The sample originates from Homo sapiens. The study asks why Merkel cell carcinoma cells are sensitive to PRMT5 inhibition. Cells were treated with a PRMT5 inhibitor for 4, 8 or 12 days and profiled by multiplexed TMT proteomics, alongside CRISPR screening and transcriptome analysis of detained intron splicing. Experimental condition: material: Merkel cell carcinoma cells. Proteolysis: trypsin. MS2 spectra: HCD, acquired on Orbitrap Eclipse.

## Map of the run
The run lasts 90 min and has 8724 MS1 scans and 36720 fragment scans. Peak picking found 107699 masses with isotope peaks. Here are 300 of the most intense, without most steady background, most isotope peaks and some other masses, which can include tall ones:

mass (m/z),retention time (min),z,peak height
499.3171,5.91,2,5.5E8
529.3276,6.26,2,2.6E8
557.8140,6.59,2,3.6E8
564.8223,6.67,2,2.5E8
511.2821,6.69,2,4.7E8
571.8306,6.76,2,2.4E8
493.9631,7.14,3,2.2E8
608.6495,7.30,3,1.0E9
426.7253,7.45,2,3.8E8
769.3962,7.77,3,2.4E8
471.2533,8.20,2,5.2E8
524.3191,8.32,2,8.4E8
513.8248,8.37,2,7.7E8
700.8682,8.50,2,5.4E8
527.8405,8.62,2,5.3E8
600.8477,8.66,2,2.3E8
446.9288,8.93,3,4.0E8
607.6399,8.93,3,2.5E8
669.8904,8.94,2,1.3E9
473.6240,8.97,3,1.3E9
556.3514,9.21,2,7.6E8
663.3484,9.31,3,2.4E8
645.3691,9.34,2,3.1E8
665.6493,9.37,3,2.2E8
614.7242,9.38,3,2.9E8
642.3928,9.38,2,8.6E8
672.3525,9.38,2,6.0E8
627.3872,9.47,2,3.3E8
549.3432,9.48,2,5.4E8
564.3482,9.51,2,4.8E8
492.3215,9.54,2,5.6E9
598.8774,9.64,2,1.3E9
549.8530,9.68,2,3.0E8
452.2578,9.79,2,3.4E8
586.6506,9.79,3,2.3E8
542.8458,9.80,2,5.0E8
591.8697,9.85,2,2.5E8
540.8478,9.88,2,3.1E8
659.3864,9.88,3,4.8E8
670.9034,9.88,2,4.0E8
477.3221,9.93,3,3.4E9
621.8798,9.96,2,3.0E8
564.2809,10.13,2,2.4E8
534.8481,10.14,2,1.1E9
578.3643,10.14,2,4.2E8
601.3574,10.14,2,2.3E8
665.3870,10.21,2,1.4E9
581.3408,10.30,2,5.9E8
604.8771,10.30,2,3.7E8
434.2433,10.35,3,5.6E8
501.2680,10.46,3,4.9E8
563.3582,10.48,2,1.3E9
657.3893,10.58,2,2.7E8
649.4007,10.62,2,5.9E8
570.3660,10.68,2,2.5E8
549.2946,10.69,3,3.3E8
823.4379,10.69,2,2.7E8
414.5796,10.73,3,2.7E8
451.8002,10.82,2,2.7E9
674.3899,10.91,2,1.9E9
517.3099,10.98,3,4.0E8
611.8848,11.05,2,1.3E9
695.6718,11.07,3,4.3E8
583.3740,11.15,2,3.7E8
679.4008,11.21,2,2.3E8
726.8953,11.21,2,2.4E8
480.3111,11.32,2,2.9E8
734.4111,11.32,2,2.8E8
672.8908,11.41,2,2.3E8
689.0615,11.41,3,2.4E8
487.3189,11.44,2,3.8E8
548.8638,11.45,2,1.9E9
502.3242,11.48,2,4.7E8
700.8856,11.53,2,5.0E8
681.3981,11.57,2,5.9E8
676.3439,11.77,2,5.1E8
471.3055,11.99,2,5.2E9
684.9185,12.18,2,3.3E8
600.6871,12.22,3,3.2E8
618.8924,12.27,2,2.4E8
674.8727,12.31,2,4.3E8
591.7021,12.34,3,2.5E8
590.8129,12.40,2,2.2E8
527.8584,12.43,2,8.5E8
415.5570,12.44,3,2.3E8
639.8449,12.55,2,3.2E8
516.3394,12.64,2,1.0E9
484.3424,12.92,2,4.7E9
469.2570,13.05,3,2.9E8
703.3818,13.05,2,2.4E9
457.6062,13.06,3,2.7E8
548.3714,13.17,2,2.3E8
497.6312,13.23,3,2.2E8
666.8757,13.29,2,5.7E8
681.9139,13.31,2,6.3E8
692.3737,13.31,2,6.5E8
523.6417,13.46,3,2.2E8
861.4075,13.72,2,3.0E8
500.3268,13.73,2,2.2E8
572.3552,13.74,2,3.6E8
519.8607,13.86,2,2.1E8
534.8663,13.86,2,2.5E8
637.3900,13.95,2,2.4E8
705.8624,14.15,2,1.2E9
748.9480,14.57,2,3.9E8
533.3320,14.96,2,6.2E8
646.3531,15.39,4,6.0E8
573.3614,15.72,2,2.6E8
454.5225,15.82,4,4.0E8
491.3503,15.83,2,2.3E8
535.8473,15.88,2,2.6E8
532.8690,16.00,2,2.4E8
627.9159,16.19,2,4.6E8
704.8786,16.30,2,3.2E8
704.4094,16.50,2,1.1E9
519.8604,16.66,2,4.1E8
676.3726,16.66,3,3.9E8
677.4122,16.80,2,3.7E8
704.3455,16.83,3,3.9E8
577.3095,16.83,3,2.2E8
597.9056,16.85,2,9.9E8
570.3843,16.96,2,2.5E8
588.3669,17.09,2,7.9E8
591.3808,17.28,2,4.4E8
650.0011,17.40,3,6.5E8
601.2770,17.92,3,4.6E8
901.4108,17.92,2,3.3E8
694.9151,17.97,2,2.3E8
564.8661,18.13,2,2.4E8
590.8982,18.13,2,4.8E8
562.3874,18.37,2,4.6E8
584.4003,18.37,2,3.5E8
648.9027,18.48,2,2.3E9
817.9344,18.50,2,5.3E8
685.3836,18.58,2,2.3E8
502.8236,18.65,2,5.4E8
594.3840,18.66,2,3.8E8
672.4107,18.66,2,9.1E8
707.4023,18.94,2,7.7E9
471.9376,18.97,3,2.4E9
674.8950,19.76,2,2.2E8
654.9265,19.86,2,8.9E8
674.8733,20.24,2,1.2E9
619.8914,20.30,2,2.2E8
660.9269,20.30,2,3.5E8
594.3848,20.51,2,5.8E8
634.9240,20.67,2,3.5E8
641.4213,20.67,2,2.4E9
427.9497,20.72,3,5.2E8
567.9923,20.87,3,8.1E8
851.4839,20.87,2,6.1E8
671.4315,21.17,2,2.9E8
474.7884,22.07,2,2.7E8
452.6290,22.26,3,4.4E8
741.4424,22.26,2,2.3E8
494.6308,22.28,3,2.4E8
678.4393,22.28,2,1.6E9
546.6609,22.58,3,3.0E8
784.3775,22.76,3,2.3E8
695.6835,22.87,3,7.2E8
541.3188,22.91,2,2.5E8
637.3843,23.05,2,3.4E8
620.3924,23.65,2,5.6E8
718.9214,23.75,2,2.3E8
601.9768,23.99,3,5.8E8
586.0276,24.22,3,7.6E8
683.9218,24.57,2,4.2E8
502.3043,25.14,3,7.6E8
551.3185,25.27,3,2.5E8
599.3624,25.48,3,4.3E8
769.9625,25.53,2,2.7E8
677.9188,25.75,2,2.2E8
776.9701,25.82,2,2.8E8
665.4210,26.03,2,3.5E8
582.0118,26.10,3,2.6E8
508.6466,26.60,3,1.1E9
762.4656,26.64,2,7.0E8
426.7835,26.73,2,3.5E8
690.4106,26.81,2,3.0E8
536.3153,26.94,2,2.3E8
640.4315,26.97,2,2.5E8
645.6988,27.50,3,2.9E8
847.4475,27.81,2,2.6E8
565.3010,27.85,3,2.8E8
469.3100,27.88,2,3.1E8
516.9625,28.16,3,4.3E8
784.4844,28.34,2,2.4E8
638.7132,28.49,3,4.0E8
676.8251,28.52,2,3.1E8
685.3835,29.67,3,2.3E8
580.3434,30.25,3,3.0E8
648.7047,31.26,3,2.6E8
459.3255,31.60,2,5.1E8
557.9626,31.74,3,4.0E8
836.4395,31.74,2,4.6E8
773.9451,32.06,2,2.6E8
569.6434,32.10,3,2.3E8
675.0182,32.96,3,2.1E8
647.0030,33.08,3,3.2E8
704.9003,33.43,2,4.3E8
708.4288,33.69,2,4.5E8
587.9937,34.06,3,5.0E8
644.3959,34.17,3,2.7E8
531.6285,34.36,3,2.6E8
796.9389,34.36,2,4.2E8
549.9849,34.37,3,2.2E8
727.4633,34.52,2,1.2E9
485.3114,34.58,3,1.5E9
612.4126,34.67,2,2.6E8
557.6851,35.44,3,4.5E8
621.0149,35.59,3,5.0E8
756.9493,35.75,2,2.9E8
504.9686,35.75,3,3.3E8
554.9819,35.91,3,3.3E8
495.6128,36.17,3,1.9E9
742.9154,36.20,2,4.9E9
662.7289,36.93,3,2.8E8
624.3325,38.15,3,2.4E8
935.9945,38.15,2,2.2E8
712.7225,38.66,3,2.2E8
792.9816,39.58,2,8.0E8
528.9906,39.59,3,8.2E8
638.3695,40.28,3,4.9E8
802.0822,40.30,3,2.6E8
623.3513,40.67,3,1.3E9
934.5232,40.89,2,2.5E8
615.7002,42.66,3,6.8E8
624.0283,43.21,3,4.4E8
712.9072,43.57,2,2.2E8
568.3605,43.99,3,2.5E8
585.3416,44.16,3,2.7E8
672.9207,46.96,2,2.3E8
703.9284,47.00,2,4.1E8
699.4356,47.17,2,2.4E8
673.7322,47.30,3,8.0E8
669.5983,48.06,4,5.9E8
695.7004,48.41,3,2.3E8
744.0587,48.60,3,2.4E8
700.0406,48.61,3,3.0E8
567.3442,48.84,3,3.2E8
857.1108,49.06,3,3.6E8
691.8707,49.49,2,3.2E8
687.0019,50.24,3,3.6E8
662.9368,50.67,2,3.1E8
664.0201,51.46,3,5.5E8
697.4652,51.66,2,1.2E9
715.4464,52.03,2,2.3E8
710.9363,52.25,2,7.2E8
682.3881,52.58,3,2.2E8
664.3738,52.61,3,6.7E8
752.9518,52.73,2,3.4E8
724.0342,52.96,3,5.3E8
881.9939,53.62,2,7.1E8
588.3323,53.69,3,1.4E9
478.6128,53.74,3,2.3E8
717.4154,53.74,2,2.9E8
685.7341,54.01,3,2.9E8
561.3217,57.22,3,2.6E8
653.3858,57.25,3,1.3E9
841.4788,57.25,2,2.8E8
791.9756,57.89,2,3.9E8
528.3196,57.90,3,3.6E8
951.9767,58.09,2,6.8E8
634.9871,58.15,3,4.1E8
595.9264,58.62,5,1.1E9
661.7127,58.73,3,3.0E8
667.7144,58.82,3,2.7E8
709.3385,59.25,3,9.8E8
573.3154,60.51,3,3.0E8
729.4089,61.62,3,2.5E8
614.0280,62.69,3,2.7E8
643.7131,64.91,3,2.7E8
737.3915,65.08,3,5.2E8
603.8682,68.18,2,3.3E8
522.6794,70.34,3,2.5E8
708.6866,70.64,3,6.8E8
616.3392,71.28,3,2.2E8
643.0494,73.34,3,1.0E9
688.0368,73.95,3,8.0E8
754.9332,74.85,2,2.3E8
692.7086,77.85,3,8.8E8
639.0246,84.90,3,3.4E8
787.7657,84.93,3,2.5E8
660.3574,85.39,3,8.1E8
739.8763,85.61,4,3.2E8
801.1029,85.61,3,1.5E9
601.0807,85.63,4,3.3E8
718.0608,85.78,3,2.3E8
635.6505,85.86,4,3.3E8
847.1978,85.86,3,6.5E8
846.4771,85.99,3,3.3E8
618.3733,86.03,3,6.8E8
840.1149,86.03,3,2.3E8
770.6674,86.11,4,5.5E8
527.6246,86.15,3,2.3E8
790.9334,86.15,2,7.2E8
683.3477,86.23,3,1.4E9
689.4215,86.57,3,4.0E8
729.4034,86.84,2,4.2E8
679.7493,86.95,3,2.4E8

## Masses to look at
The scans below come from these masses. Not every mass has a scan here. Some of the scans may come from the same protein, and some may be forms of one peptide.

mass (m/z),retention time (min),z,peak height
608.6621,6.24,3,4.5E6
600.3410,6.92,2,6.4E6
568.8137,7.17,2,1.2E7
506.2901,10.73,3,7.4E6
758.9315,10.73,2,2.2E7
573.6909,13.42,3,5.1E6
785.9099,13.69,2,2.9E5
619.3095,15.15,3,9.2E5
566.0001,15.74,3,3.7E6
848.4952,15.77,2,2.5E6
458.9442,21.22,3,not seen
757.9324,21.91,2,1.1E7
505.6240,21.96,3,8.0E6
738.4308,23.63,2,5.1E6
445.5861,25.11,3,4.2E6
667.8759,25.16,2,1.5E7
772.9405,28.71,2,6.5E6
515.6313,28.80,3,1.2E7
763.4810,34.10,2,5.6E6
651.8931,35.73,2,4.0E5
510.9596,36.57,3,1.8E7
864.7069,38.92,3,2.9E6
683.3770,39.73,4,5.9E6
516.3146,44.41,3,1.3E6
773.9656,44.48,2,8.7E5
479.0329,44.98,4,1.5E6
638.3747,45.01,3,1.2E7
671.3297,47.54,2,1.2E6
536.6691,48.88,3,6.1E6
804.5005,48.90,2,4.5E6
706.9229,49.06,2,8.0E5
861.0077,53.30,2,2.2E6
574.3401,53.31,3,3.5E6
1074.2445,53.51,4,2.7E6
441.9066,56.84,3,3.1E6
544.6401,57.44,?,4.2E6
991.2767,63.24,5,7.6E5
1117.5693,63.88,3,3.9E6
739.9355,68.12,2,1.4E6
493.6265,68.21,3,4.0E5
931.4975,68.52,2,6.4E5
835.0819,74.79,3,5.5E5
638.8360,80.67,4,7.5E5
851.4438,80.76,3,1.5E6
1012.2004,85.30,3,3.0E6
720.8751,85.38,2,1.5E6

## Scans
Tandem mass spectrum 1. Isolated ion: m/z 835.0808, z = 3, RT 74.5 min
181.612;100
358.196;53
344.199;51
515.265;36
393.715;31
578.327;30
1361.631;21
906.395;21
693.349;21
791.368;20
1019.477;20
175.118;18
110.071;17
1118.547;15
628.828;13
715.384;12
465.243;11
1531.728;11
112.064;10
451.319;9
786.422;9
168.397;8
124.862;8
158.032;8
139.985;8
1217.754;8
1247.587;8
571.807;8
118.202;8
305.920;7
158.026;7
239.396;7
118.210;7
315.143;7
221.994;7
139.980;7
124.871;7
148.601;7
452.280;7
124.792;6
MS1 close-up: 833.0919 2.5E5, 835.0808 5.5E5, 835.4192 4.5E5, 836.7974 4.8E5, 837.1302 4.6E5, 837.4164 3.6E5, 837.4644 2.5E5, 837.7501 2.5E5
Marked peaks: 110.071 -> imm. H; 175.118 -> y1+; 315.143 -> int(AWG); 358.196 -> b3++; 393.715 -> b4++; 465.243 -> b1+; 515.265 -> b6++; 571.807 -> b7++; 578.327 -> b2+; 628.828 -> b8++; 693.349 -> b9++; 715.384 -> b3+; 786.422 -> b4+; 791.368 -> y6+; 906.395 -> y7+; 1019.477 -> y8+; 1118.547 -> y9+; 1247.587 -> y10+; 1361.631 -> y11+; 1531.728 -> y13+
Candidates:
- (tmtpro)-C(cam)LHAWGLNEVLDEVC(cam)LDR (99%)

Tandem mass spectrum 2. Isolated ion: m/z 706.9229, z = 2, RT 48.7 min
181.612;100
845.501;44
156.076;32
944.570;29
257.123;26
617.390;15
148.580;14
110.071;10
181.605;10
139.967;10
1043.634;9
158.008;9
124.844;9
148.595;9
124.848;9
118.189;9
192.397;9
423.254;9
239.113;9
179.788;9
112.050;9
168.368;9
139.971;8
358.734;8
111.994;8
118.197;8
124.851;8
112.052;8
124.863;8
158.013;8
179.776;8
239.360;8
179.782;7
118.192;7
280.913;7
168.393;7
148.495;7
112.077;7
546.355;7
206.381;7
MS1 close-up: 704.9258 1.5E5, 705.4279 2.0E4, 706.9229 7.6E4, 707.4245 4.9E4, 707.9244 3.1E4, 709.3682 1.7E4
Marked peaks: 110.071 -> imm. H; 156.076 -> y1+; 239.113 -> y2-H2O+; 257.123 -> y2+; 546.355 -> b2+; 617.390 -> b3+; 845.501 -> b5+; 944.570 -> b6+; 1043.634 -> b7+
Candidates:
- (tmtpro)-LQAVEVVITH (99%)

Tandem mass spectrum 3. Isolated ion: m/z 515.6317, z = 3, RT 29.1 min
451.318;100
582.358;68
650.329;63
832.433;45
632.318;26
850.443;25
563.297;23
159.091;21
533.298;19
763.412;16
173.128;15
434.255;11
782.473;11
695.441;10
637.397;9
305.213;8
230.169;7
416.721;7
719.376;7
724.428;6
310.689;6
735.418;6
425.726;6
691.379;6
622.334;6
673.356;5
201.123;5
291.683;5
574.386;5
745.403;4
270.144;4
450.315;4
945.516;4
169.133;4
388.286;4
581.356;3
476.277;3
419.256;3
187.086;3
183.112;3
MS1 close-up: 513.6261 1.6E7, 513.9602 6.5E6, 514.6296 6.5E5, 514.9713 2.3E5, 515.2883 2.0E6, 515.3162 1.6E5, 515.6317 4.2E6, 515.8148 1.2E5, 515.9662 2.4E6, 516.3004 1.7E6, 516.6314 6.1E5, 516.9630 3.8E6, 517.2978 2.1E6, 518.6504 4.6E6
Marked peaks: 173.128 -> int(SI-CO); 183.112 -> int(SI-H2O); 201.123 -> int(SI); 291.683 -> y2++; 305.213 -> whole tag; 434.255 -> b1+; 451.318 -> y1+; 563.297 -> b2+; 582.358 -> y2+; 622.334 -> a3+; 632.318 -> b3-H2O+; 650.329 -> b3+; 695.441 -> y3+; 735.418 -> a4+; 745.403 -> b4-H2O+; 763.412 -> b4+; 782.473 -> y4+; 832.433 -> b5-H2O+; 850.443 -> b5+; 945.516 -> b6-H2O+
Candidates:
- (tmtpro)-EESISLMK(tmtpro) (99%)

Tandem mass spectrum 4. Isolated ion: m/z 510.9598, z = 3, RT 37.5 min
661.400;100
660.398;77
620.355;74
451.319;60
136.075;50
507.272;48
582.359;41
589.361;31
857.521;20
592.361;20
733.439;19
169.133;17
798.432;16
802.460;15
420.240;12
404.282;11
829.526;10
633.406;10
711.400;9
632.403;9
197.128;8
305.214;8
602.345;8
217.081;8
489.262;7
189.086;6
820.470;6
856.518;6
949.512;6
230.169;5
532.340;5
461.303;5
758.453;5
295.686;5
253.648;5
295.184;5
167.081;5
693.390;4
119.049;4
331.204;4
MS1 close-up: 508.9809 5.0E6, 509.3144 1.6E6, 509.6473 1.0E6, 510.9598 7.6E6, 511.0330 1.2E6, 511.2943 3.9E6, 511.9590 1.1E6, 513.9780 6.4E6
Marked peaks: 189.086 -> int(SE-CO); 217.081 -> int(SE); 305.214 -> whole tag; 420.240 -> b1+; 451.319 -> y1+; 489.262 -> b2-H2O+; 507.272 -> b2+; 582.359 -> y2+; 592.361 -> a3+; 602.345 -> b3-H2O+; 620.355 -> b3+; 693.390 -> y3-H2O+; 711.400 -> y3+; 733.439 -> b4+; 798.432 -> y4+; 802.460 -> b5-H2O+; 820.470 -> b5+; 949.512 -> b6+
Candidates:
- (tmtpro)-DSILSEMK(tmtpro) (99%)

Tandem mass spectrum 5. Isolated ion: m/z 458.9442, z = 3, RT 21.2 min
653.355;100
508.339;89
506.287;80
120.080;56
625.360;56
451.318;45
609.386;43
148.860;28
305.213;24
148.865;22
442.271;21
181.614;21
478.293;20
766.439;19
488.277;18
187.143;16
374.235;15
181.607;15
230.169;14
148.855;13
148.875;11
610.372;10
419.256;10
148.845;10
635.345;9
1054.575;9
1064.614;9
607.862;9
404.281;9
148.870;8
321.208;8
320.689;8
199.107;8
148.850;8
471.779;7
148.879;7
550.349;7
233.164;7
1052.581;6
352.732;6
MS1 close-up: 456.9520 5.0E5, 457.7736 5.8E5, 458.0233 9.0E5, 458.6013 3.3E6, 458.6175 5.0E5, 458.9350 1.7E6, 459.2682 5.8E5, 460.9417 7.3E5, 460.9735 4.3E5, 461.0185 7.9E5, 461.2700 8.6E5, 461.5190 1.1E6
Marked peaks: 120.080 -> imm. F; 305.213 -> whole tag; 352.732 -> y4-H2O++; 419.256 -> b2+; 451.318 -> y1+; 478.293 -> a3+; 488.277 -> b3-H2O+; 506.287 -> b3+; 508.339 -> y2+; 609.386 -> y3+; 625.360 -> a4+; 635.345 -> b4-H2O+; 653.355 -> b4+; 766.439 -> b5+
Candidates:
- (tmtpro)-GGSFLTGK(tmtpro) (99%)

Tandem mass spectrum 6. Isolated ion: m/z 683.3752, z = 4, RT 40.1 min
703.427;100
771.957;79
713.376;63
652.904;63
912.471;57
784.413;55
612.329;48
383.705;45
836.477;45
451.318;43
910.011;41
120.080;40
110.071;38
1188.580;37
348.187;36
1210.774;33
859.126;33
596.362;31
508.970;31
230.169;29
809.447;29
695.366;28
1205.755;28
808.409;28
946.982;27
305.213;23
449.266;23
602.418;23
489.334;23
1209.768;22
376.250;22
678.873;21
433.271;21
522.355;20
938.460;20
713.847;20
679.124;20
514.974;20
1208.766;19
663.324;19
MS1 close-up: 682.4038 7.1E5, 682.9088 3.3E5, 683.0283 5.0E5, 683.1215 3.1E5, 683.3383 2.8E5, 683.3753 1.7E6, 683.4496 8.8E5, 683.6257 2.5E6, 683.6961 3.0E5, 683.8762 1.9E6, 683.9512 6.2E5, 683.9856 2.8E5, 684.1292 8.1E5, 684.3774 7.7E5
Marked peaks: 110.071 -> imm. H; 120.080 -> imm. F; 305.213 -> whole tag; 348.187 -> y3-NH3++; 449.266 -> b2+; 451.318 -> y1+; 514.974 -> y10+++; 596.362 -> y7++; 612.329 -> b3+; 652.904 -> y8++; 663.324 -> b9++; 678.873 -> p-H2O++++; 679.124 -> p-NH3++++; 695.366 -> b4-H2O+; 703.427 -> y9++; 713.376 -> b4+; 713.847 -> b10++; 771.957 -> y10++; 784.413 -> b5+; 809.447 -> y4+; 836.477 -> y11++; 910.011 -> y12++; 912.471 -> b6+; 1188.580 -> b8+
Candidates:
- (tmtpro)-GSYTAQFEHTILLRPTC(cam)K(tmtpro) (99%)

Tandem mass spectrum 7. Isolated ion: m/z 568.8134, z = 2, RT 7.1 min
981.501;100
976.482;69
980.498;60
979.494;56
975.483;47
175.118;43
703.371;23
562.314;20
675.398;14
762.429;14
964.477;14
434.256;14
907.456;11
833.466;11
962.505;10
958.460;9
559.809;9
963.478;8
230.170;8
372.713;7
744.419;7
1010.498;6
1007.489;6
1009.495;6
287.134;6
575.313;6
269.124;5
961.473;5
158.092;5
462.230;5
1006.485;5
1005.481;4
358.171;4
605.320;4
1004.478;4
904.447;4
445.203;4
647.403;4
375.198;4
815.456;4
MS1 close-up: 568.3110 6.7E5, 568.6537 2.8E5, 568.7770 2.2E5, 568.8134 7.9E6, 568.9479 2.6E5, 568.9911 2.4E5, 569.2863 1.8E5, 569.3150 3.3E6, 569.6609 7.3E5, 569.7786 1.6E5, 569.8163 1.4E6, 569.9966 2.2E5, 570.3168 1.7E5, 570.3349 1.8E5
Marked peaks: 158.092 -> y1-NH3+; 175.118 -> y1+; 287.134 -> y2-NH3+; 358.171 -> y3-NH3+; 375.198 -> y3+; 434.256 -> b1+; 445.203 -> y4-NH3+; 462.230 -> y4+; 559.809 -> p-H2O++; 562.314 -> b2+; 575.313 -> y5+; 647.403 -> a3+; 675.398 -> b3+; 703.371 -> y6+; 744.419 -> b4-H2O+; 762.429 -> b4+; 815.456 -> b5-H2O+; 833.466 -> b5+; 962.505 -> b6+
Candidates:
- (tmtpro)-EQLSAER (99%)

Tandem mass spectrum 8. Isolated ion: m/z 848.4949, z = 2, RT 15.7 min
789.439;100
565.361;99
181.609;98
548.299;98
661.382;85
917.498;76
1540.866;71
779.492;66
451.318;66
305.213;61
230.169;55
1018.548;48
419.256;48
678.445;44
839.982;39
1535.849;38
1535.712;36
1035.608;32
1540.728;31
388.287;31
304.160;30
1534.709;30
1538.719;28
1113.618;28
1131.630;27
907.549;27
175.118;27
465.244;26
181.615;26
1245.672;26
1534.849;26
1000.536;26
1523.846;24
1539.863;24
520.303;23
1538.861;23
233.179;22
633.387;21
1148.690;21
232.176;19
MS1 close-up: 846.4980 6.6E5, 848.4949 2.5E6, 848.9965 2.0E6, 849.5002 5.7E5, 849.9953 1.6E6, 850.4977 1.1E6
Marked peaks: 305.213 -> whole tag; 419.256 -> b1+; 451.318 -> y1+; 520.303 -> a2+; 548.299 -> b2+; 565.361 -> y2+; 633.387 -> a3+; 661.382 -> b3+; 678.445 -> y3+; 779.492 -> y4+; 789.439 -> b4+; 839.982 -> p-NH3++; 907.549 -> y5+; 917.498 -> b5+; 1000.536 -> b6-H2O+; 1018.548 -> b6+; 1035.608 -> y6+; 1113.618 -> b7-H2O+; 1131.630 -> b7+; 1148.690 -> y7+; 1245.672 -> b8+
Candidates:
- (tmtpro)-NELQQTINK(tmtpro) (99%)

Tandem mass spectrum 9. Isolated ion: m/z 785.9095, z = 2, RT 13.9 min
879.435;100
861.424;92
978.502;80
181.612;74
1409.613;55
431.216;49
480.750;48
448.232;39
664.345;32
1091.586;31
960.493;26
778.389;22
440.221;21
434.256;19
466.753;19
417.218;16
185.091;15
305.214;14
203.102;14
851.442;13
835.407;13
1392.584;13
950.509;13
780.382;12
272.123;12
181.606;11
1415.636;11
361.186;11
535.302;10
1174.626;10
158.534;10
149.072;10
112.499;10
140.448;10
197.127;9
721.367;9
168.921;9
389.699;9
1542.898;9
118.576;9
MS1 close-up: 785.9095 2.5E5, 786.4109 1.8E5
Marked peaks: 185.091 -> int(TT-H2O); 203.102 -> int(TT); 305.214 -> whole tag; 434.256 -> b1+; 535.302 -> b2+; 664.345 -> b3+; 721.367 -> b4+; 778.389 -> b5+; 851.442 -> a6+; 861.424 -> b6-H2O+; 879.435 -> b6+; 950.509 -> a7+; 960.493 -> b7-H2O+; 978.502 -> b7+; 1091.586 -> b8+; 1174.626 -> b9-H2O+
Candidates:
- (tmtpro)-ETEGGTVLTATTS (99%)

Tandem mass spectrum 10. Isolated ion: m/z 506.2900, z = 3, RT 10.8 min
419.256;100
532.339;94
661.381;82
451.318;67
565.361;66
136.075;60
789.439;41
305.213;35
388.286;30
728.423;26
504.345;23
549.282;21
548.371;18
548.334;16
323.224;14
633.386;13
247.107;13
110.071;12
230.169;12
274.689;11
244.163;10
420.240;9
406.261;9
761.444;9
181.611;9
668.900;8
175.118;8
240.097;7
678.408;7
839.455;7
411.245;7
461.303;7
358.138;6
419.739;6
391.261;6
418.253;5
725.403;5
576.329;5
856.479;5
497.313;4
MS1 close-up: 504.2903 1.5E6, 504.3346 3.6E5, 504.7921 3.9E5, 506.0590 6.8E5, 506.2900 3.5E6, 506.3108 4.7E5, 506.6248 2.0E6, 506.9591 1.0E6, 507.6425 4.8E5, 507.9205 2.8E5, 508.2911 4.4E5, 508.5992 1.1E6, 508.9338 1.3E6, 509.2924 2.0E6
Marked peaks: 136.075 -> imm. Y; 305.213 -> whole tag; 391.261 -> a1+; 419.256 -> b1+; 451.318 -> y1+; 504.345 -> a2+; 532.339 -> b2+; 548.334 -> y2-NH3+; 565.361 -> y2+; 633.386 -> a3+; 661.381 -> b3+; 728.423 -> y3+; 761.444 -> a4+; 789.439 -> b4+; 839.455 -> y4-NH3+; 856.479 -> y4+
Candidates:
- (tmtpro)-NLEQYNK(tmtpro) (99%)

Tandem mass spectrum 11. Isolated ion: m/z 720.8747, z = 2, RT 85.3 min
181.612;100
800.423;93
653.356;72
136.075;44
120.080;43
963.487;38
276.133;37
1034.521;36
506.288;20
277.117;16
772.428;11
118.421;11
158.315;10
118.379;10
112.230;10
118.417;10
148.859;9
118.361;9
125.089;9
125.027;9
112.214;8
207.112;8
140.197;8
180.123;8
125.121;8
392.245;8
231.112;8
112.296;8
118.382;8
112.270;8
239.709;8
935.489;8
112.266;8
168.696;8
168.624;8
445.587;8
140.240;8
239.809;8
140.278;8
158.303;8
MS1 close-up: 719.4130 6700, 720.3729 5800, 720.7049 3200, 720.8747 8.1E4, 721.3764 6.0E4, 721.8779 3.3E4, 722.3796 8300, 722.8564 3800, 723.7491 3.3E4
Marked peaks: 120.080 -> imm. F; 136.075 -> imm. Y; 276.133 -> y2-H2O+; 277.117 -> y2-NH3+; 392.245 -> b1+; 506.288 -> b2+; 653.356 -> b3+; 772.428 -> a4+; 800.423 -> b4+; 935.489 -> a5+; 963.487 -> b5+; 1034.521 -> b6+
Candidates:
- (tmtpro)-SNFFYAIQF (99%)

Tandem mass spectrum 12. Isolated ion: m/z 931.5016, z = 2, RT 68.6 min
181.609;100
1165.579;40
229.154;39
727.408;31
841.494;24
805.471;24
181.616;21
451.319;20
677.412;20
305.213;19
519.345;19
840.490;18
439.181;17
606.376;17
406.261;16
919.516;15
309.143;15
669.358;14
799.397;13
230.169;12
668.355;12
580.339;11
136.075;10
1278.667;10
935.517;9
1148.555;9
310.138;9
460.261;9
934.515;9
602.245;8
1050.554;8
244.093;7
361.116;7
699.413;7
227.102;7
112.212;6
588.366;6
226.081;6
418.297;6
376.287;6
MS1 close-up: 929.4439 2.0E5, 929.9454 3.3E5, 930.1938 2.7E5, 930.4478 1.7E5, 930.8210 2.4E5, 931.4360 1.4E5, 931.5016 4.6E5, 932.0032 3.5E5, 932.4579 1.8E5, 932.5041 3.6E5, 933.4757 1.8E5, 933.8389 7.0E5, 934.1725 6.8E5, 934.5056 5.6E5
Marked peaks: 229.154 -> y2+; 305.213 -> whole tag; 361.116 -> int(NMD); 406.261 -> b1+; 519.345 -> b2+; 588.366 -> b3-H2O+; 606.376 -> b3+; 677.412 -> b4+; 805.471 -> b5+; 919.516 -> b6+; 1050.554 -> b7+; 1148.555 -> b8-NH3+; 1165.579 -> b8+; 1278.667 -> b9+
Candidates:
- (tmtpro)-TISAQNMDILQNPL (99%)

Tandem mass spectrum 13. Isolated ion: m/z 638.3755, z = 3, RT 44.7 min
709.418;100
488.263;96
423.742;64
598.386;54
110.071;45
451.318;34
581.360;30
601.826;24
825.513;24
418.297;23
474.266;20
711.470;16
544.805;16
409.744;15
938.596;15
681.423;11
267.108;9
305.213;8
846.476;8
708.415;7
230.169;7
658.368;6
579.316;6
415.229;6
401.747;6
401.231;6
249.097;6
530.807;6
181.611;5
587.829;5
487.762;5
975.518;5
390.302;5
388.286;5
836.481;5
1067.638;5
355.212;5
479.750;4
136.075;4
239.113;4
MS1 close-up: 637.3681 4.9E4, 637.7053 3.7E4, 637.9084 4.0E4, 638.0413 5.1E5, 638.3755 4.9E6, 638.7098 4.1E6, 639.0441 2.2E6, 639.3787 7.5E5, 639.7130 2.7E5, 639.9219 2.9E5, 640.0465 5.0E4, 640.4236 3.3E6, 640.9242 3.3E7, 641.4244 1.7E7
Marked peaks: 110.071 -> imm. H; 136.075 -> imm. Y; 239.113 -> int(HE-CO); 249.097 -> int(HE-H2O); 267.108 -> int(HE); 305.213 -> whole tag; 390.302 -> a1+; 415.229 -> b4-NH3++; 418.297 -> b1+; 423.742 -> b4++; 451.318 -> y1+; 479.750 -> b5-NH3++; 488.263 -> b5++; 544.805 -> b6++; 581.360 -> b2+; 598.386 -> y2+; 601.826 -> b7++; 658.368 -> b8++; 681.423 -> a3+; 709.418 -> b3+; 711.470 -> y3+; 825.513 -> y4+; 846.476 -> b4+; 938.596 -> y5+; 975.518 -> b5+; 1067.638 -> y6+
Candidates:
- (tmtpro)-LYQHEINLFK(tmtpro) (99%)

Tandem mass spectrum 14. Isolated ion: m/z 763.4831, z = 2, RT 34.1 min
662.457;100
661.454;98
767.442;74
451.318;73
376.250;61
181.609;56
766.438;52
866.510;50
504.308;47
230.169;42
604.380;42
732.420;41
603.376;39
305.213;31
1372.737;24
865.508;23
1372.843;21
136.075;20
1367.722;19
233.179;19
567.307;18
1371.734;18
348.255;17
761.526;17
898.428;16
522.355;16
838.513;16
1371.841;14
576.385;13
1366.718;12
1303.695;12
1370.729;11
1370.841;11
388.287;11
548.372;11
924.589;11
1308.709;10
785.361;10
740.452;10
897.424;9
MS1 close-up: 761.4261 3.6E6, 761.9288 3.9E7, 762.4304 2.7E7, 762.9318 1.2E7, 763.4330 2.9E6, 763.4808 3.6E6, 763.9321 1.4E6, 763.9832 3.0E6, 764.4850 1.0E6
Marked peaks: 136.075 -> imm. Y; 305.213 -> whole tag; 348.255 -> a1+; 376.250 -> b1+; 451.318 -> y1+; 504.308 -> b2+; 603.376 -> b3+; 661.454 -> y3+; 766.438 -> b4+; 865.508 -> b5+
Candidates:
- (tmtpro)-AQVYVPLK(tmtpro) (99%)

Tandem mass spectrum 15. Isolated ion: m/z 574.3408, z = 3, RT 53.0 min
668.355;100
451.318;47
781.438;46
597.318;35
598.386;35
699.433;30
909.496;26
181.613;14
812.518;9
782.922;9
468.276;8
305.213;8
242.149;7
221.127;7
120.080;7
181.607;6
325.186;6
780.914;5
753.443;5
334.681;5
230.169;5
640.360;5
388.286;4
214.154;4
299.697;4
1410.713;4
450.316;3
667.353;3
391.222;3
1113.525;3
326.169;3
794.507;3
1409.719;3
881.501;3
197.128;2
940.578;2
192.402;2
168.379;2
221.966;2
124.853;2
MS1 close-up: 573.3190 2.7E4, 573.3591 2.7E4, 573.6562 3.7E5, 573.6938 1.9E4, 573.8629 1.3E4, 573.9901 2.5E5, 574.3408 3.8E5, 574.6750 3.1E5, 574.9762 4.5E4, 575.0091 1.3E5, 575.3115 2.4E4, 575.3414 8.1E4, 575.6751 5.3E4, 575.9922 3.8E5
Marked peaks: 120.080 -> imm. F; 214.154 -> int(IQ-CO); 242.149 -> int(IQ); 299.697 -> y2++; 305.213 -> whole tag; 451.318 -> y1+; 468.276 -> b1+; 597.318 -> b2+; 598.386 -> y2+; 640.360 -> a3+; 668.355 -> b3+; 699.433 -> y3+; 753.443 -> a4+; 781.438 -> b4+; 794.507 -> y4-H2O+; 812.518 -> y4+; 881.501 -> a5+; 909.496 -> b5+; 940.578 -> y5+
Candidates:
- (tmtpro)-YEAIQLTFK(tmtpro) (99%)

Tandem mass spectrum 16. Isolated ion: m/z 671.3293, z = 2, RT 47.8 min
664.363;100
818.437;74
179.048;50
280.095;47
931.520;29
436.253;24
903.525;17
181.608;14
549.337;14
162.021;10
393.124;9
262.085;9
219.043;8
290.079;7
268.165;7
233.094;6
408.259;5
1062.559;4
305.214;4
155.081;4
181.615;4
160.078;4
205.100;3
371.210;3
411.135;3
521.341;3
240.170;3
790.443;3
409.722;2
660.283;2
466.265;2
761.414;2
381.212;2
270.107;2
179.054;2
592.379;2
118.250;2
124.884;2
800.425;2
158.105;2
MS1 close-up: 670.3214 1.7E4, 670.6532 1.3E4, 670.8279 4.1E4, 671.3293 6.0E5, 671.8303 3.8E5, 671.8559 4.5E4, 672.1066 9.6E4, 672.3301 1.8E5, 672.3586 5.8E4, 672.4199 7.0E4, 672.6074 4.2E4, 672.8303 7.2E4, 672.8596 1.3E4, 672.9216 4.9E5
Marked peaks: 155.081 -> int(PG); 179.048 -> y1+; 205.100 -> int(MT-CO); 233.094 -> int(MT); 262.085 -> y2-H2O+; 268.165 -> int(PGL); 270.107 -> int(DPG); 280.095 -> y2+; 305.214 -> whole tag; 393.124 -> y3-H2O+; 408.259 -> a1+; 411.135 -> y3+; 436.253 -> b1+; 521.341 -> a2+; 549.337 -> b2+; 660.283 -> y6-H2O+; 664.363 -> b3+; 761.414 -> b4+; 790.443 -> a5+; 800.425 -> b5-H2O+; 818.437 -> b5+; 903.525 -> a6+; 931.520 -> b6+; 1062.559 -> b7+
Candidates:
- (tmtpro)-MLDPGLMTC(cam) (99%)

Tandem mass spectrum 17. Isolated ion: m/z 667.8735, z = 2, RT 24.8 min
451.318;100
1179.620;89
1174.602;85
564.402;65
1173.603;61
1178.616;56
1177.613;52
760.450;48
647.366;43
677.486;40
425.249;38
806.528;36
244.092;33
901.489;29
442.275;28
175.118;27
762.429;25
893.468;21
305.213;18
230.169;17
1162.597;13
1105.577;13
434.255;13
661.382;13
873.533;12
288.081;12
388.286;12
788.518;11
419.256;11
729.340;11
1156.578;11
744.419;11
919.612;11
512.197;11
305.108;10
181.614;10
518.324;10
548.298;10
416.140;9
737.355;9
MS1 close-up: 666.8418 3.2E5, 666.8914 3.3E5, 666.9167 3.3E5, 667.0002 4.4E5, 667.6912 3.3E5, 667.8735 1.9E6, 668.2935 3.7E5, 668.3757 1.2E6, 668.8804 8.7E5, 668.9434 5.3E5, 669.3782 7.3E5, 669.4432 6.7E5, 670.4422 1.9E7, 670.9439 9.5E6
Marked peaks: 175.118 -> y1+; 305.213 -> whole tag; 425.249 -> y4-NH3+; 434.255 -> b1+; 442.275 -> y4+; 548.298 -> b2+; 661.382 -> b3+; 744.419 -> b4-H2O+; 762.429 -> b4+; 893.468 -> b5+; 901.489 -> y8+
Candidates:
- (tmtpro)-ENLTMPGLR (99%)

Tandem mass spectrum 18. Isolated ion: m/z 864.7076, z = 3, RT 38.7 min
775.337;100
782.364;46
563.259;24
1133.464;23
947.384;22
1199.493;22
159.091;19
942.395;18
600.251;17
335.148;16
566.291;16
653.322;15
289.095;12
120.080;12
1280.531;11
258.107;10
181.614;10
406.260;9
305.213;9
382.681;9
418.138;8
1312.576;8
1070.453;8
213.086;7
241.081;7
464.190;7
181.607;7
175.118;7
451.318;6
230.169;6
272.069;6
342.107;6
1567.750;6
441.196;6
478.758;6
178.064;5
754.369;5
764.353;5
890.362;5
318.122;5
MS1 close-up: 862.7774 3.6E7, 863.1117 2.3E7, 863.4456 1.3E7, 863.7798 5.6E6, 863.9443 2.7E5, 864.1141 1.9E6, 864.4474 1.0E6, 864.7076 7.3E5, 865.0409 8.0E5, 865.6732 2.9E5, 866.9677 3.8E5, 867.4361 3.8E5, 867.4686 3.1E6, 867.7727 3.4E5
Marked peaks: 120.080 -> imm. F; 159.091 -> imm. W; 175.118 -> y1+; 213.086 -> int(DP); 258.107 -> int(QE); 289.095 -> int(C(cam)Q); 305.213 -> whole tag; 318.122 -> y2-NH3+; 335.148 -> y2+; 406.260 -> b1+; 418.138 -> int(EC(cam)Q); 441.196 -> int(PDVE); 464.190 -> y3+; 563.259 -> y4+; 566.291 -> b2+; 653.322 -> b3+; 754.369 -> a4+; 764.353 -> b4-H2O+; 775.337 -> y6+; 782.364 -> b4+; 890.362 -> y7+; 942.395 -> b5+; 947.384 -> y8+; 1070.453 -> b6+; 1133.464 -> y9+; 1199.493 -> b7+; 1280.531 -> y10+; 1312.576 -> b8+
Candidates:
- (tmtpro)-TC(cam)SEC(cam)QELFWGDPDVEC(cam)R (99%)

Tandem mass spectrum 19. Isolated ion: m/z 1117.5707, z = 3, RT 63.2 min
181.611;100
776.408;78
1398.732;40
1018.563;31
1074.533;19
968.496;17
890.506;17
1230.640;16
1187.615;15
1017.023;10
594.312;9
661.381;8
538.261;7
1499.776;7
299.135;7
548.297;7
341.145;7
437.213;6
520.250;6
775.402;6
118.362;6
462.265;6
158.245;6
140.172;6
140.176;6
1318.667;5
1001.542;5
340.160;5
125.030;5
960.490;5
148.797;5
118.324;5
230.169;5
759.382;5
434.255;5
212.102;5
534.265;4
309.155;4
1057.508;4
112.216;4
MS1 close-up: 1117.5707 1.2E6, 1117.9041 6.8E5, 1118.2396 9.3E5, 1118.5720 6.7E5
Marked peaks: 212.102 -> int(PN); 299.135 -> int(PSN); 309.155 -> int(PPN); 340.160 -> int(PNQ); 341.145 -> int(PDQ); 434.255 -> b1+; 437.213 -> int(PPNQ); 462.265 -> y4+; 534.265 -> int(PPPNQ); 538.261 -> int(PPNQT); 548.297 -> b2+; 661.381 -> b3+; 759.382 -> b4-NH3+; 776.408 -> b4+; 890.506 -> y8+; 960.490 -> b6+; 968.496 -> y18++; 1001.542 -> y9-NH3+; 1017.023 -> y19++; 1018.563 -> y9+; 1057.508 -> b7-NH3+; 1074.533 -> b7+; 1187.615 -> b8+; 1230.640 -> y11+; 1318.667 -> b9+; 1398.732 -> y13+; 1499.776 -> y14+
Candidates:
- (tmtpro)-ENLDPSNLMPPPNQTPAPDQPFALSTVR (99%)

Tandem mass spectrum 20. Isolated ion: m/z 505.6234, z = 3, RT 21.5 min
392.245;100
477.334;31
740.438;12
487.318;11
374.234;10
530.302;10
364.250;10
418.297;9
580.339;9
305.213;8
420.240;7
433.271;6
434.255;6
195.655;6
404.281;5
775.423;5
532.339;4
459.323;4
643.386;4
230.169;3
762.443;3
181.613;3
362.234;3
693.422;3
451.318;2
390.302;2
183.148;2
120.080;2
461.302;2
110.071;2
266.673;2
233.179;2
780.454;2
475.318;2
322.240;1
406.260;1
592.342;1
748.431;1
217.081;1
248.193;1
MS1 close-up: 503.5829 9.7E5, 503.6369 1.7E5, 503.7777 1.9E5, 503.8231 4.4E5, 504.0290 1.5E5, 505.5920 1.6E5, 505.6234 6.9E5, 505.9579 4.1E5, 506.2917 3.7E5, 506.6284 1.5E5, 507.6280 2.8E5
Marked peaks: 305.213 -> whole tag; 390.302 -> a1+; 418.297 -> b1+; 530.302 -> y5+; 532.339 -> b2+; 643.386 -> y6+; 740.438 -> y7+; 775.423 -> b4+
Candidates:
- (tmtpro)-INQDPLGIQGR (99%)

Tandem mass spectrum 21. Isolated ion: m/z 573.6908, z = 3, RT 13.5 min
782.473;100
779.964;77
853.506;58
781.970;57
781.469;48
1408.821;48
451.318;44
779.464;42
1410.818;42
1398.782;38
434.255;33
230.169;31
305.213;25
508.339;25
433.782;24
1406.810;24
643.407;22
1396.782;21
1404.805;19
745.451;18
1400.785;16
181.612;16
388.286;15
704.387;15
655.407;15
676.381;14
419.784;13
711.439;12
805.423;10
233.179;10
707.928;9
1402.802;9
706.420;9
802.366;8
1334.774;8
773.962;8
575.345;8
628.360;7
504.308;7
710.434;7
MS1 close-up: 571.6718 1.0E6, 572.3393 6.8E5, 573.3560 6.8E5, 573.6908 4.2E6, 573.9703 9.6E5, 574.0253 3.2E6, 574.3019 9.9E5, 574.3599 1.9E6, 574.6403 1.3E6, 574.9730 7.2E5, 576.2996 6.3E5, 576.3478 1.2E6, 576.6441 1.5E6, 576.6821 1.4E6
Marked peaks: 305.213 -> whole tag; 433.782 -> b2++; 434.255 -> b1+; 451.318 -> y1+; 508.339 -> y2+; 643.407 -> y6++; 655.407 -> y3+; 853.506 -> y5+
Candidates:
- (tmtpro)-EK(tmtpro)PTFGK(tmtpro) (99%)

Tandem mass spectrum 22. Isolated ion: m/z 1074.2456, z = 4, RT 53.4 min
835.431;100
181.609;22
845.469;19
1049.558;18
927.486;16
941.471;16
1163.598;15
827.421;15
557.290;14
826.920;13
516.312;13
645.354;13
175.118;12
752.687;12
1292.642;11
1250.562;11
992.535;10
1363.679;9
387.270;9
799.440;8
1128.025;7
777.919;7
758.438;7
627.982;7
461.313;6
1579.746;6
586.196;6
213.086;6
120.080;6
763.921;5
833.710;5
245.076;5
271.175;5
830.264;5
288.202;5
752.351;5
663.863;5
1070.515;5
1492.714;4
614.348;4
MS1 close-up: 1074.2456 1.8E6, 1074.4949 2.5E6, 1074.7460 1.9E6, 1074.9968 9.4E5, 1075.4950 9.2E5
Marked peaks: 120.080 -> imm. F; 175.118 -> y1+; 213.086 -> int(DP); 245.076 -> int(ED); 271.175 -> y2-NH3+; 288.202 -> y2+; 387.270 -> y3+; 461.313 -> b1+; 516.312 -> y4+; 557.290 -> b11+++; 586.196 -> int(PDEED); 627.982 -> b13+++; 645.354 -> y5+; 663.863 -> b8++; 752.351 -> b16+++; 752.687 -> b16+++ M+1; 758.438 -> y6+; 777.919 -> b10++; 826.920 -> b11-NH3++; 827.421 -> b11-NH3++ M+1; 833.710 -> b18+++; 835.431 -> b11++; 845.469 -> y7+; 941.471 -> b13++; 992.535 -> y8+; 1049.558 -> y9+; 1070.515 -> b15++; 1128.025 -> b16++; 1163.598 -> y10+; 1292.642 -> y11+; 1363.679 -> y12+; 1492.714 -> y13+; 1579.746 -> y14+
Candidates:
- (tmtpro)-RPWRPEEAVEDPDEEDEDNTSEAENGFSLEEVLR at M+1 (98%)

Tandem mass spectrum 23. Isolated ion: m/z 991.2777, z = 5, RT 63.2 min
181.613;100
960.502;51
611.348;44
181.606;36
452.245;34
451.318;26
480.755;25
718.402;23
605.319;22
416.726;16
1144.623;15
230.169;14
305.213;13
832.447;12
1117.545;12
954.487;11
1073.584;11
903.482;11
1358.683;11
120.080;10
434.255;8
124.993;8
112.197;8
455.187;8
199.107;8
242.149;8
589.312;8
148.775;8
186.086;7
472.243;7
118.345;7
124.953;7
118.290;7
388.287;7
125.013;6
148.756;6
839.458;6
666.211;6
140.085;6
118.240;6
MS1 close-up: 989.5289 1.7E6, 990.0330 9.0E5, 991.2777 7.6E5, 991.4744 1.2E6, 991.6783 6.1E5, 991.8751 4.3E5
Marked peaks: 120.080 -> imm. F; 186.086 -> int(NA); 199.107 -> int(PT); 242.149 -> int(LQ); 305.213 -> whole tag; 434.255 -> b1+; 451.318 -> y1+; 455.187 -> int(PNAGD); 605.319 -> b3+; 611.348 -> y2+; 718.402 -> b4+; 832.447 -> b5+; 839.458 -> y4+; 903.482 -> b6+; 954.487 -> y5+; 960.502 -> b7+; 1073.584 -> b8+; 1117.545 -> y6+; 1144.623 -> b9+; 1358.683 -> y8+
Candidates:
- (tmtpro)-ENGLNAGLAFPTGC(cam)SLNNC(cam)AAHYTPNAGDTTVLQYDDIC(cam)K(tmtpro) at M+1 (85%)

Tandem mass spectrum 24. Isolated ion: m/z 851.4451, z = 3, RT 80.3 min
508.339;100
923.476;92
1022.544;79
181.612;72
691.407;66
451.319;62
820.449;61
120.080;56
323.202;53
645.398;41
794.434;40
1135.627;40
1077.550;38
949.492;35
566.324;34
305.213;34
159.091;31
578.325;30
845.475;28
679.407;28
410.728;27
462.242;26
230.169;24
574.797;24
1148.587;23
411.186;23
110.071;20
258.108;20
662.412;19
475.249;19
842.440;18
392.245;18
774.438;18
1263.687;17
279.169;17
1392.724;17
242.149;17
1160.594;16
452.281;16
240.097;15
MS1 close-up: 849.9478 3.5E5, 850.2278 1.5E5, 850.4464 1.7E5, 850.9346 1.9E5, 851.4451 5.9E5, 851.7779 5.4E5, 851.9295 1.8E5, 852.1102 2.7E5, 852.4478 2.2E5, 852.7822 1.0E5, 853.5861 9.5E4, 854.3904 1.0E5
Marked peaks: 110.071 -> imm. H; 120.080 -> imm. F; 159.091 -> imm. W; 240.097 -> int(QE-H2O); 242.149 -> int(LQ); 258.108 -> int(QE); 305.213 -> whole tag; 323.202 -> y3++; 451.319 -> y1+; 452.281 -> b1+; 508.339 -> y2+; 566.324 -> b2+; 645.398 -> y3+; 679.407 -> b3+; 774.438 -> y4+; 794.434 -> b4+; 845.475 -> y5+; 923.476 -> b5+; 1022.544 -> b6+; 1135.627 -> b7+; 1160.594 -> y7+; 1263.687 -> b8+; 1392.724 -> b9+
Candidates:
- (tmtpro)-FNIDEVLQEWEAEHGK(tmtpro) (99%)

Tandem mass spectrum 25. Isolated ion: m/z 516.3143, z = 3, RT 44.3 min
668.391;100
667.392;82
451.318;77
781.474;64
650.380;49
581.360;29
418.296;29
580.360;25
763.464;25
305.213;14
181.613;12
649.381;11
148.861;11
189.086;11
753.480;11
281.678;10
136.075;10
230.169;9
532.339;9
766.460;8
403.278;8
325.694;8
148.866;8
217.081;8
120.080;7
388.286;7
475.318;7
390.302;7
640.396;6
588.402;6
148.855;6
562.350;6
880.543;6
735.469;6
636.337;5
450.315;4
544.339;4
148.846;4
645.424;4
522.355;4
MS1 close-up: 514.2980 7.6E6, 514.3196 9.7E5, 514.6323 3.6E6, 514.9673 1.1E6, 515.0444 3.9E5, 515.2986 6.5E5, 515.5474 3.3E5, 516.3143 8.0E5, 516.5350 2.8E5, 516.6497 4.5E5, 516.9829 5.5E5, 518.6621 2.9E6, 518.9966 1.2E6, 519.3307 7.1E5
Marked peaks: 136.075 -> imm. Y; 189.086 -> int(SE-CO); 217.081 -> int(SE); 281.678 -> y2-H2O++; 305.213 -> whole tag; 390.302 -> a1+; 418.296 -> b1+; 451.318 -> y1+; 562.350 -> y2-H2O+; 580.360 -> y2+; 581.360 -> b2+; 640.396 -> a3+; 649.381 -> y3-H2O+; 650.380 -> b3-H2O+; 667.392 -> y3+; 668.391 -> b3+; 753.480 -> a4+; 763.464 -> b4-H2O+; 766.460 -> y4+; 781.474 -> b4+; 880.543 -> b5+
Candidates:
- (tmtpro)-LYSLVSEK(tmtpro) (99%)

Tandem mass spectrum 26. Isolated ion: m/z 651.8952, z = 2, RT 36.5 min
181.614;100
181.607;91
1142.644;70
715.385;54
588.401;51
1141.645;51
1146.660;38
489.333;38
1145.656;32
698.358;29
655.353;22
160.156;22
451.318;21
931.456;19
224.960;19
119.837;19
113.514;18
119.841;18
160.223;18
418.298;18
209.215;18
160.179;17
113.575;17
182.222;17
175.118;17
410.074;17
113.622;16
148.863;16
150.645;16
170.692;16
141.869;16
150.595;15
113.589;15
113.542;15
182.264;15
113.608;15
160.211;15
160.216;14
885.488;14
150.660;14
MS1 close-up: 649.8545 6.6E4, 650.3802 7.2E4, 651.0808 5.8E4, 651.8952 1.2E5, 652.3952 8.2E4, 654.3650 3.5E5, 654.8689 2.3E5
Marked peaks: 175.118 -> y1+; 418.298 -> b1+; 489.333 -> b2+; 588.401 -> b3+; 698.358 -> y6-NH3+; 715.385 -> y6+; 885.488 -> y8+
Candidates:
- (tmtpro)-LAVPPFAQR (95%)

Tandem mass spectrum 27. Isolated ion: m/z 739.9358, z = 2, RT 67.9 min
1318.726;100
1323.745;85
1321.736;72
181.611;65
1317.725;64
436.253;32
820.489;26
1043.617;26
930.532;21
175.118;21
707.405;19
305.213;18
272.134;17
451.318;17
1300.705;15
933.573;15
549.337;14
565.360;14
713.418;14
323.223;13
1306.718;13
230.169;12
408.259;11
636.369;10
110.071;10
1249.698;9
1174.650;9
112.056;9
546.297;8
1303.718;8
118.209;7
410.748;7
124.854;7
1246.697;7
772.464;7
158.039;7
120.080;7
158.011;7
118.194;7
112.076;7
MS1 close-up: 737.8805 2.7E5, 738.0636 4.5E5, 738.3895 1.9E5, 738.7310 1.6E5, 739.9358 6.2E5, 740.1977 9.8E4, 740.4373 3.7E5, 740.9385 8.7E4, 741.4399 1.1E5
Marked peaks: 175.118 -> y1+; 272.134 -> y2-NH3+; 305.213 -> whole tag; 408.259 -> a1+; 436.253 -> b1+; 546.297 -> y5+; 549.337 -> b2+; 636.369 -> b3+; 707.405 -> b4+; 772.464 -> y7+; 820.489 -> b5+; 930.532 -> y9+; 933.573 -> b6+; 1043.617 -> y10+
Candidates:
- (tmtpro)-MLSALLTGVNR (99%)

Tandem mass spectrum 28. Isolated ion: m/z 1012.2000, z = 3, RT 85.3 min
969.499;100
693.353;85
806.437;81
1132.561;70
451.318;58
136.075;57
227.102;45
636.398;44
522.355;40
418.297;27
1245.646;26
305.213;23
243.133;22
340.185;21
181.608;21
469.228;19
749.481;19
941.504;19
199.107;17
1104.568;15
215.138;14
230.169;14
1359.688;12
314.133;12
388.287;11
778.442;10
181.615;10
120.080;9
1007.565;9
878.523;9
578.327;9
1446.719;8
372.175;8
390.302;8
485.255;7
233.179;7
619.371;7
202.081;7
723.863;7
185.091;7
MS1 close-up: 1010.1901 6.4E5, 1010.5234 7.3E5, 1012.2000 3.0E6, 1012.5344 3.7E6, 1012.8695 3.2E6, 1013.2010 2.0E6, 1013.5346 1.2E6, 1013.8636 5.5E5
Marked peaks: 136.075 -> imm. Y; 185.091 -> int(SP); 199.107 -> int(PE-CO); 202.081 -> int(NS); 215.138 -> int(EL-CO); 227.102 -> int(PE); 243.133 -> int(EL); 305.213 -> whole tag; 314.133 -> int(SPE); 340.185 -> int(PEL); 372.175 -> int(ELE); 390.302 -> a1+; 418.297 -> b1+; 451.318 -> y1+; 469.228 -> int(PELE); 485.255 -> int(ELEL); 522.355 -> y2+; 578.327 -> b2+; 619.371 -> y3-NH3+; 636.398 -> y3+; 693.353 -> b3+; 749.481 -> y4+; 778.442 -> a4+; 806.437 -> b4+; 878.523 -> y5+; 941.504 -> a5+; 969.499 -> b5+; 1007.565 -> y6+; 1104.568 -> a6+; 1132.561 -> b6+; 1245.646 -> b7+; 1359.688 -> b8+; 1446.719 -> b9+
Candidates:
- (tmtpro)-LC(cam)DLYYINSPELELEELNAK(tmtpro) (99%)

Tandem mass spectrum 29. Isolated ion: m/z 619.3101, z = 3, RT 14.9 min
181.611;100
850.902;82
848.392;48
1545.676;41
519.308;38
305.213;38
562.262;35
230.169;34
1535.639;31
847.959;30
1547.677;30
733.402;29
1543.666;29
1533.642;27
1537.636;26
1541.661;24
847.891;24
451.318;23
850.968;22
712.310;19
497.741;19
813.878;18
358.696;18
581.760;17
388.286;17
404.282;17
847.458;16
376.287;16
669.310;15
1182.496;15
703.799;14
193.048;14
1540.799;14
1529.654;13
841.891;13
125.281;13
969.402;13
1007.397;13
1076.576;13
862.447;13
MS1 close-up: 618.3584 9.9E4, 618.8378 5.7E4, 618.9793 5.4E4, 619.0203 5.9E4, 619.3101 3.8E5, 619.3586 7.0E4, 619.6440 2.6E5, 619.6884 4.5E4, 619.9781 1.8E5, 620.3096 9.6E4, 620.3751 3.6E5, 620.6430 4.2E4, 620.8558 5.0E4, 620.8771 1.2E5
Marked peaks: 305.213 -> whole tag; 376.287 -> a1+; 404.282 -> b1+; 451.318 -> y1+; 497.741 -> y5++; 519.308 -> b2+; 562.262 -> y6++; 669.310 -> y8++; 733.402 -> b4+; 862.447 -> b5+
Candidates:
- (tmtpro)-VDVDEYDENK(tmtpro) plus a sodium ion in place of a proton (+21.982 Da), site not determined (90%)

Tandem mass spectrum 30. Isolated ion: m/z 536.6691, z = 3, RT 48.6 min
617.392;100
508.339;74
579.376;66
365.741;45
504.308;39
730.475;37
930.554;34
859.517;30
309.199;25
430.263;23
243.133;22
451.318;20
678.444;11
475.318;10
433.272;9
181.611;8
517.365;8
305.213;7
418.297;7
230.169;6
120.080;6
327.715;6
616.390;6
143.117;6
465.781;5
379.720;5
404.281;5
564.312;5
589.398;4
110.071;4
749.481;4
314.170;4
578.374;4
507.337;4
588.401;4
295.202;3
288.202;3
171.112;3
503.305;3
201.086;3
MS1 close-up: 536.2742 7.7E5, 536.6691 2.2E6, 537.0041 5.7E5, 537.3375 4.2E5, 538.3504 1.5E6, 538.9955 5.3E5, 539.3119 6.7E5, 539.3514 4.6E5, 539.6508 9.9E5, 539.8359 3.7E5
Marked peaks: 143.117 -> int(AV-CO); 171.112 -> int(AV); 201.086 -> int(EA); 243.133 -> int(LE); 305.213 -> whole tag; 314.170 -> int(LEA); 433.272 -> b1+; 451.318 -> y1+; 504.308 -> b2+; 508.339 -> y2+; 579.376 -> y3+; 589.398 -> a3+; 617.392 -> b3+; 678.444 -> y4+; 730.475 -> b4+; 749.481 -> y5+; 859.517 -> b5+; 930.554 -> b6+
Candidates:
- (tmtpro)-QALLEAVAGK(tmtpro) (99%)

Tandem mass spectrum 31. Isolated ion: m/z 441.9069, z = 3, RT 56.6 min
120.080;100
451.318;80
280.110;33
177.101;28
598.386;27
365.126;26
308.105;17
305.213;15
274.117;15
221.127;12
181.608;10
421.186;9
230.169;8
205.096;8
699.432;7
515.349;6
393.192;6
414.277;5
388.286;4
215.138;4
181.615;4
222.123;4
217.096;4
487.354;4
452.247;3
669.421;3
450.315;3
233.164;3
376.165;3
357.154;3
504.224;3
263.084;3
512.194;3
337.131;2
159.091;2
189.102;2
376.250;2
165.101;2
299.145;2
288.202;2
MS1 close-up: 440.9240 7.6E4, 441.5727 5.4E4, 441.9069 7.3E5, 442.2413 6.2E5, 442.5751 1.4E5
Marked peaks: nothing assigned
Candidates: unidentified

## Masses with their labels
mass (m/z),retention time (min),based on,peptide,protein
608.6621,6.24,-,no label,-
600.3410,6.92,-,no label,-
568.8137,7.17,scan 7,(tmtpro)-EQLSAER,SMC3 (or a close relative)
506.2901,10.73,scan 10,(tmtpro)-NLEQYNK(tmtpro),SMC3
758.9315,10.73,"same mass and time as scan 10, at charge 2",(tmtpro)-NLEQYNK(tmtpro),SMC3
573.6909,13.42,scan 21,(tmtpro)-EK(tmtpro)PTFGK(tmtpro),NDC80
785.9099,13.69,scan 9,(tmtpro)-ETEGGTVLTATTS,SMC3
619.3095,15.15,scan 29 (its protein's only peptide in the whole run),"(tmtpro)-VDVDEYDENK(tmtpro) and a sodium ion in place of a proton (+21.982 Da), position not fixed by the fragments",ARPC5 (rests on one peptide)
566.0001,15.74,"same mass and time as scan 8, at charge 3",(tmtpro)-NELQQTINK(tmtpro),NDC80
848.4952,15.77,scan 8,(tmtpro)-NELQQTINK(tmtpro),NDC80
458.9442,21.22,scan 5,(tmtpro)-GGSFLTGK(tmtpro),WDR7
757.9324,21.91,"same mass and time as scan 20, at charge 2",(tmtpro)-INQDPLGIQGR,NAGA
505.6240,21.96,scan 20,(tmtpro)-INQDPLGIQGR,NAGA
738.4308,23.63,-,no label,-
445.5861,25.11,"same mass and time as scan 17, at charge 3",(tmtpro)-ENLTMPGLR,TRAPPC12
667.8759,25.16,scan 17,(tmtpro)-ENLTMPGLR,TRAPPC12
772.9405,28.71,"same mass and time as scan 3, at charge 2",(tmtpro)-EESISLMK(tmtpro),SMC3
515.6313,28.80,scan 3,(tmtpro)-EESISLMK(tmtpro),SMC3
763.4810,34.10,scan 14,(tmtpro)-AQVYVPLK(tmtpro),NDC80
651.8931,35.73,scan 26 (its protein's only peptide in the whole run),(tmtpro)-LAVPPFAQR,PMEPA1 (rests on one peptide)
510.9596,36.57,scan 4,(tmtpro)-DSILSEMK(tmtpro),SMC3
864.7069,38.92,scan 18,(tmtpro)-TC(cam)SEC(cam)QELFWGDPDVEC(cam)R,LAMB1
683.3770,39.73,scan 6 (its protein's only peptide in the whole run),(tmtpro)-GSYTAQFEHTILLRPTC(cam)K(tmtpro),METAP2 (rests on one peptide)
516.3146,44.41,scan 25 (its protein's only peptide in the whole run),(tmtpro)-LYSLVSEK(tmtpro),IFT81 (rests on one peptide)
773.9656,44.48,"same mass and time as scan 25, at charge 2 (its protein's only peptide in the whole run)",(tmtpro)-LYSLVSEK(tmtpro),IFT81 (rests on one peptide)
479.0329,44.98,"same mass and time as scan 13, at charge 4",(tmtpro)-LYQHEINLFK(tmtpro),CEBPZ
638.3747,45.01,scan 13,(tmtpro)-LYQHEINLFK(tmtpro),CEBPZ
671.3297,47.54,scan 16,(tmtpro)-MLDPGLMTC(cam),CEBPZ
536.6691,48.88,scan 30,(tmtpro)-QALLEAVAGK(tmtpro),TRAPPC12
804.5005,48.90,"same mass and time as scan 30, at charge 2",(tmtpro)-QALLEAVAGK(tmtpro),TRAPPC12
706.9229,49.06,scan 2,(tmtpro)-LQAVEVVITH,CARHSP1
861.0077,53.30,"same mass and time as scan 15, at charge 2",(tmtpro)-YEAIQLTFK(tmtpro),SMC3
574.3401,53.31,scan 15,(tmtpro)-YEAIQLTFK(tmtpro),SMC3
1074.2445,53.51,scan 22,(tmtpro)-RPWRPEEAVEDPDEEDEDNTSEAENGFSLEEVLR at M+1,CEBPZ
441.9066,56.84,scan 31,no label,-
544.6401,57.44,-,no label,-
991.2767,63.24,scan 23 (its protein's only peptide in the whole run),(tmtpro)-ENGLNAGLAFPTGC(cam)SLNNC(cam)AAHYTPNAGDTTVLQYDDIC(cam)K(tmtpro) at M+1,METAP2 (rests on one peptide)
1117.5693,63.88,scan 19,(tmtpro)-ENLDPSNLMPPPNQTPAPDQPFALSTVR,HCCS
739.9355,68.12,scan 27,(tmtpro)-MLSALLTGVNR,CEBPZ
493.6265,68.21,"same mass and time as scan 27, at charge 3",(tmtpro)-MLSALLTGVNR,CEBPZ
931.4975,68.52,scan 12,(tmtpro)-TISAQNMDILQNPL,NAGA
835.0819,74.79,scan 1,(tmtpro)-C(cam)LHAWGLNEVLDEVC(cam)LDR,WDR7
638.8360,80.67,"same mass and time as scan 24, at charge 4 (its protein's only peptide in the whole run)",(tmtpro)-FNIDEVLQEWEAEHGK(tmtpro),RCOR1 (rests on one peptide)
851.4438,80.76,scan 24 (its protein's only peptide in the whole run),(tmtpro)-FNIDEVLQEWEAEHGK(tmtpro),RCOR1 (rests on one peptide)
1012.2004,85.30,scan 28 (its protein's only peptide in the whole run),(tmtpro)-LC(cam)DLYYINSPELELEELNAK(tmtpro),PDK1 (rests on one peptide)
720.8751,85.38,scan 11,(tmtpro)-SNFFYAIQF,SMC3

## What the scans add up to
- Scans 1 and 5: 2 peptides of WD repeat-containing protein 7 (WDR7, Q9Y4E6). These scans cover residues 730-737 and 806-823 of its 1490 residues.
- Scans 3, 4, 7, 9, 10, 11 and 15: 7 peptides of Structural maintenance of chromosomes protein 3 (SMC3, Q9UQE7). These scans cover residues 39-47, 173-180, 289-295, 430-436, 733-740, 852-864 and 1026-1034 of its 1217 residues. 1 of the peptides could also come from a close relative.
- Scans 6 and 23: 2 peptides of Methionine aminopeptidase 2 (METAP2, P50579). These scans cover residues 210-249 and 452-469 of its 478 residues.
- Scans 8, 14 and 21: 3 peptides of Kinetochore protein NDC80 homolog (NDC80, O14777). These scans cover residues 36-42, 374-382 and 455-462 of its 642 residues.
- Scans 12 and 20: 2 peptides of Alpha-N-acetylgalactosaminidase (NAGA, P17050). These scans cover residues 288-301 and 305-315 of its 411 residues.
- Scans 13, 16, 22 and 27: 4 peptides of CCAAT/enhancer-binding protein zeta (CEBPZ, Q03701). These scans cover residues 14-47, 212-221, 482-492 and 552-560 of its 1054 residues.
- Scans 17 and 30: 2 peptides of Trafficking protein particle complex subunit 12 (TRAPPC12, Q8WVT3). These scans cover residues 336-344 and 713-722 of its 735 residues.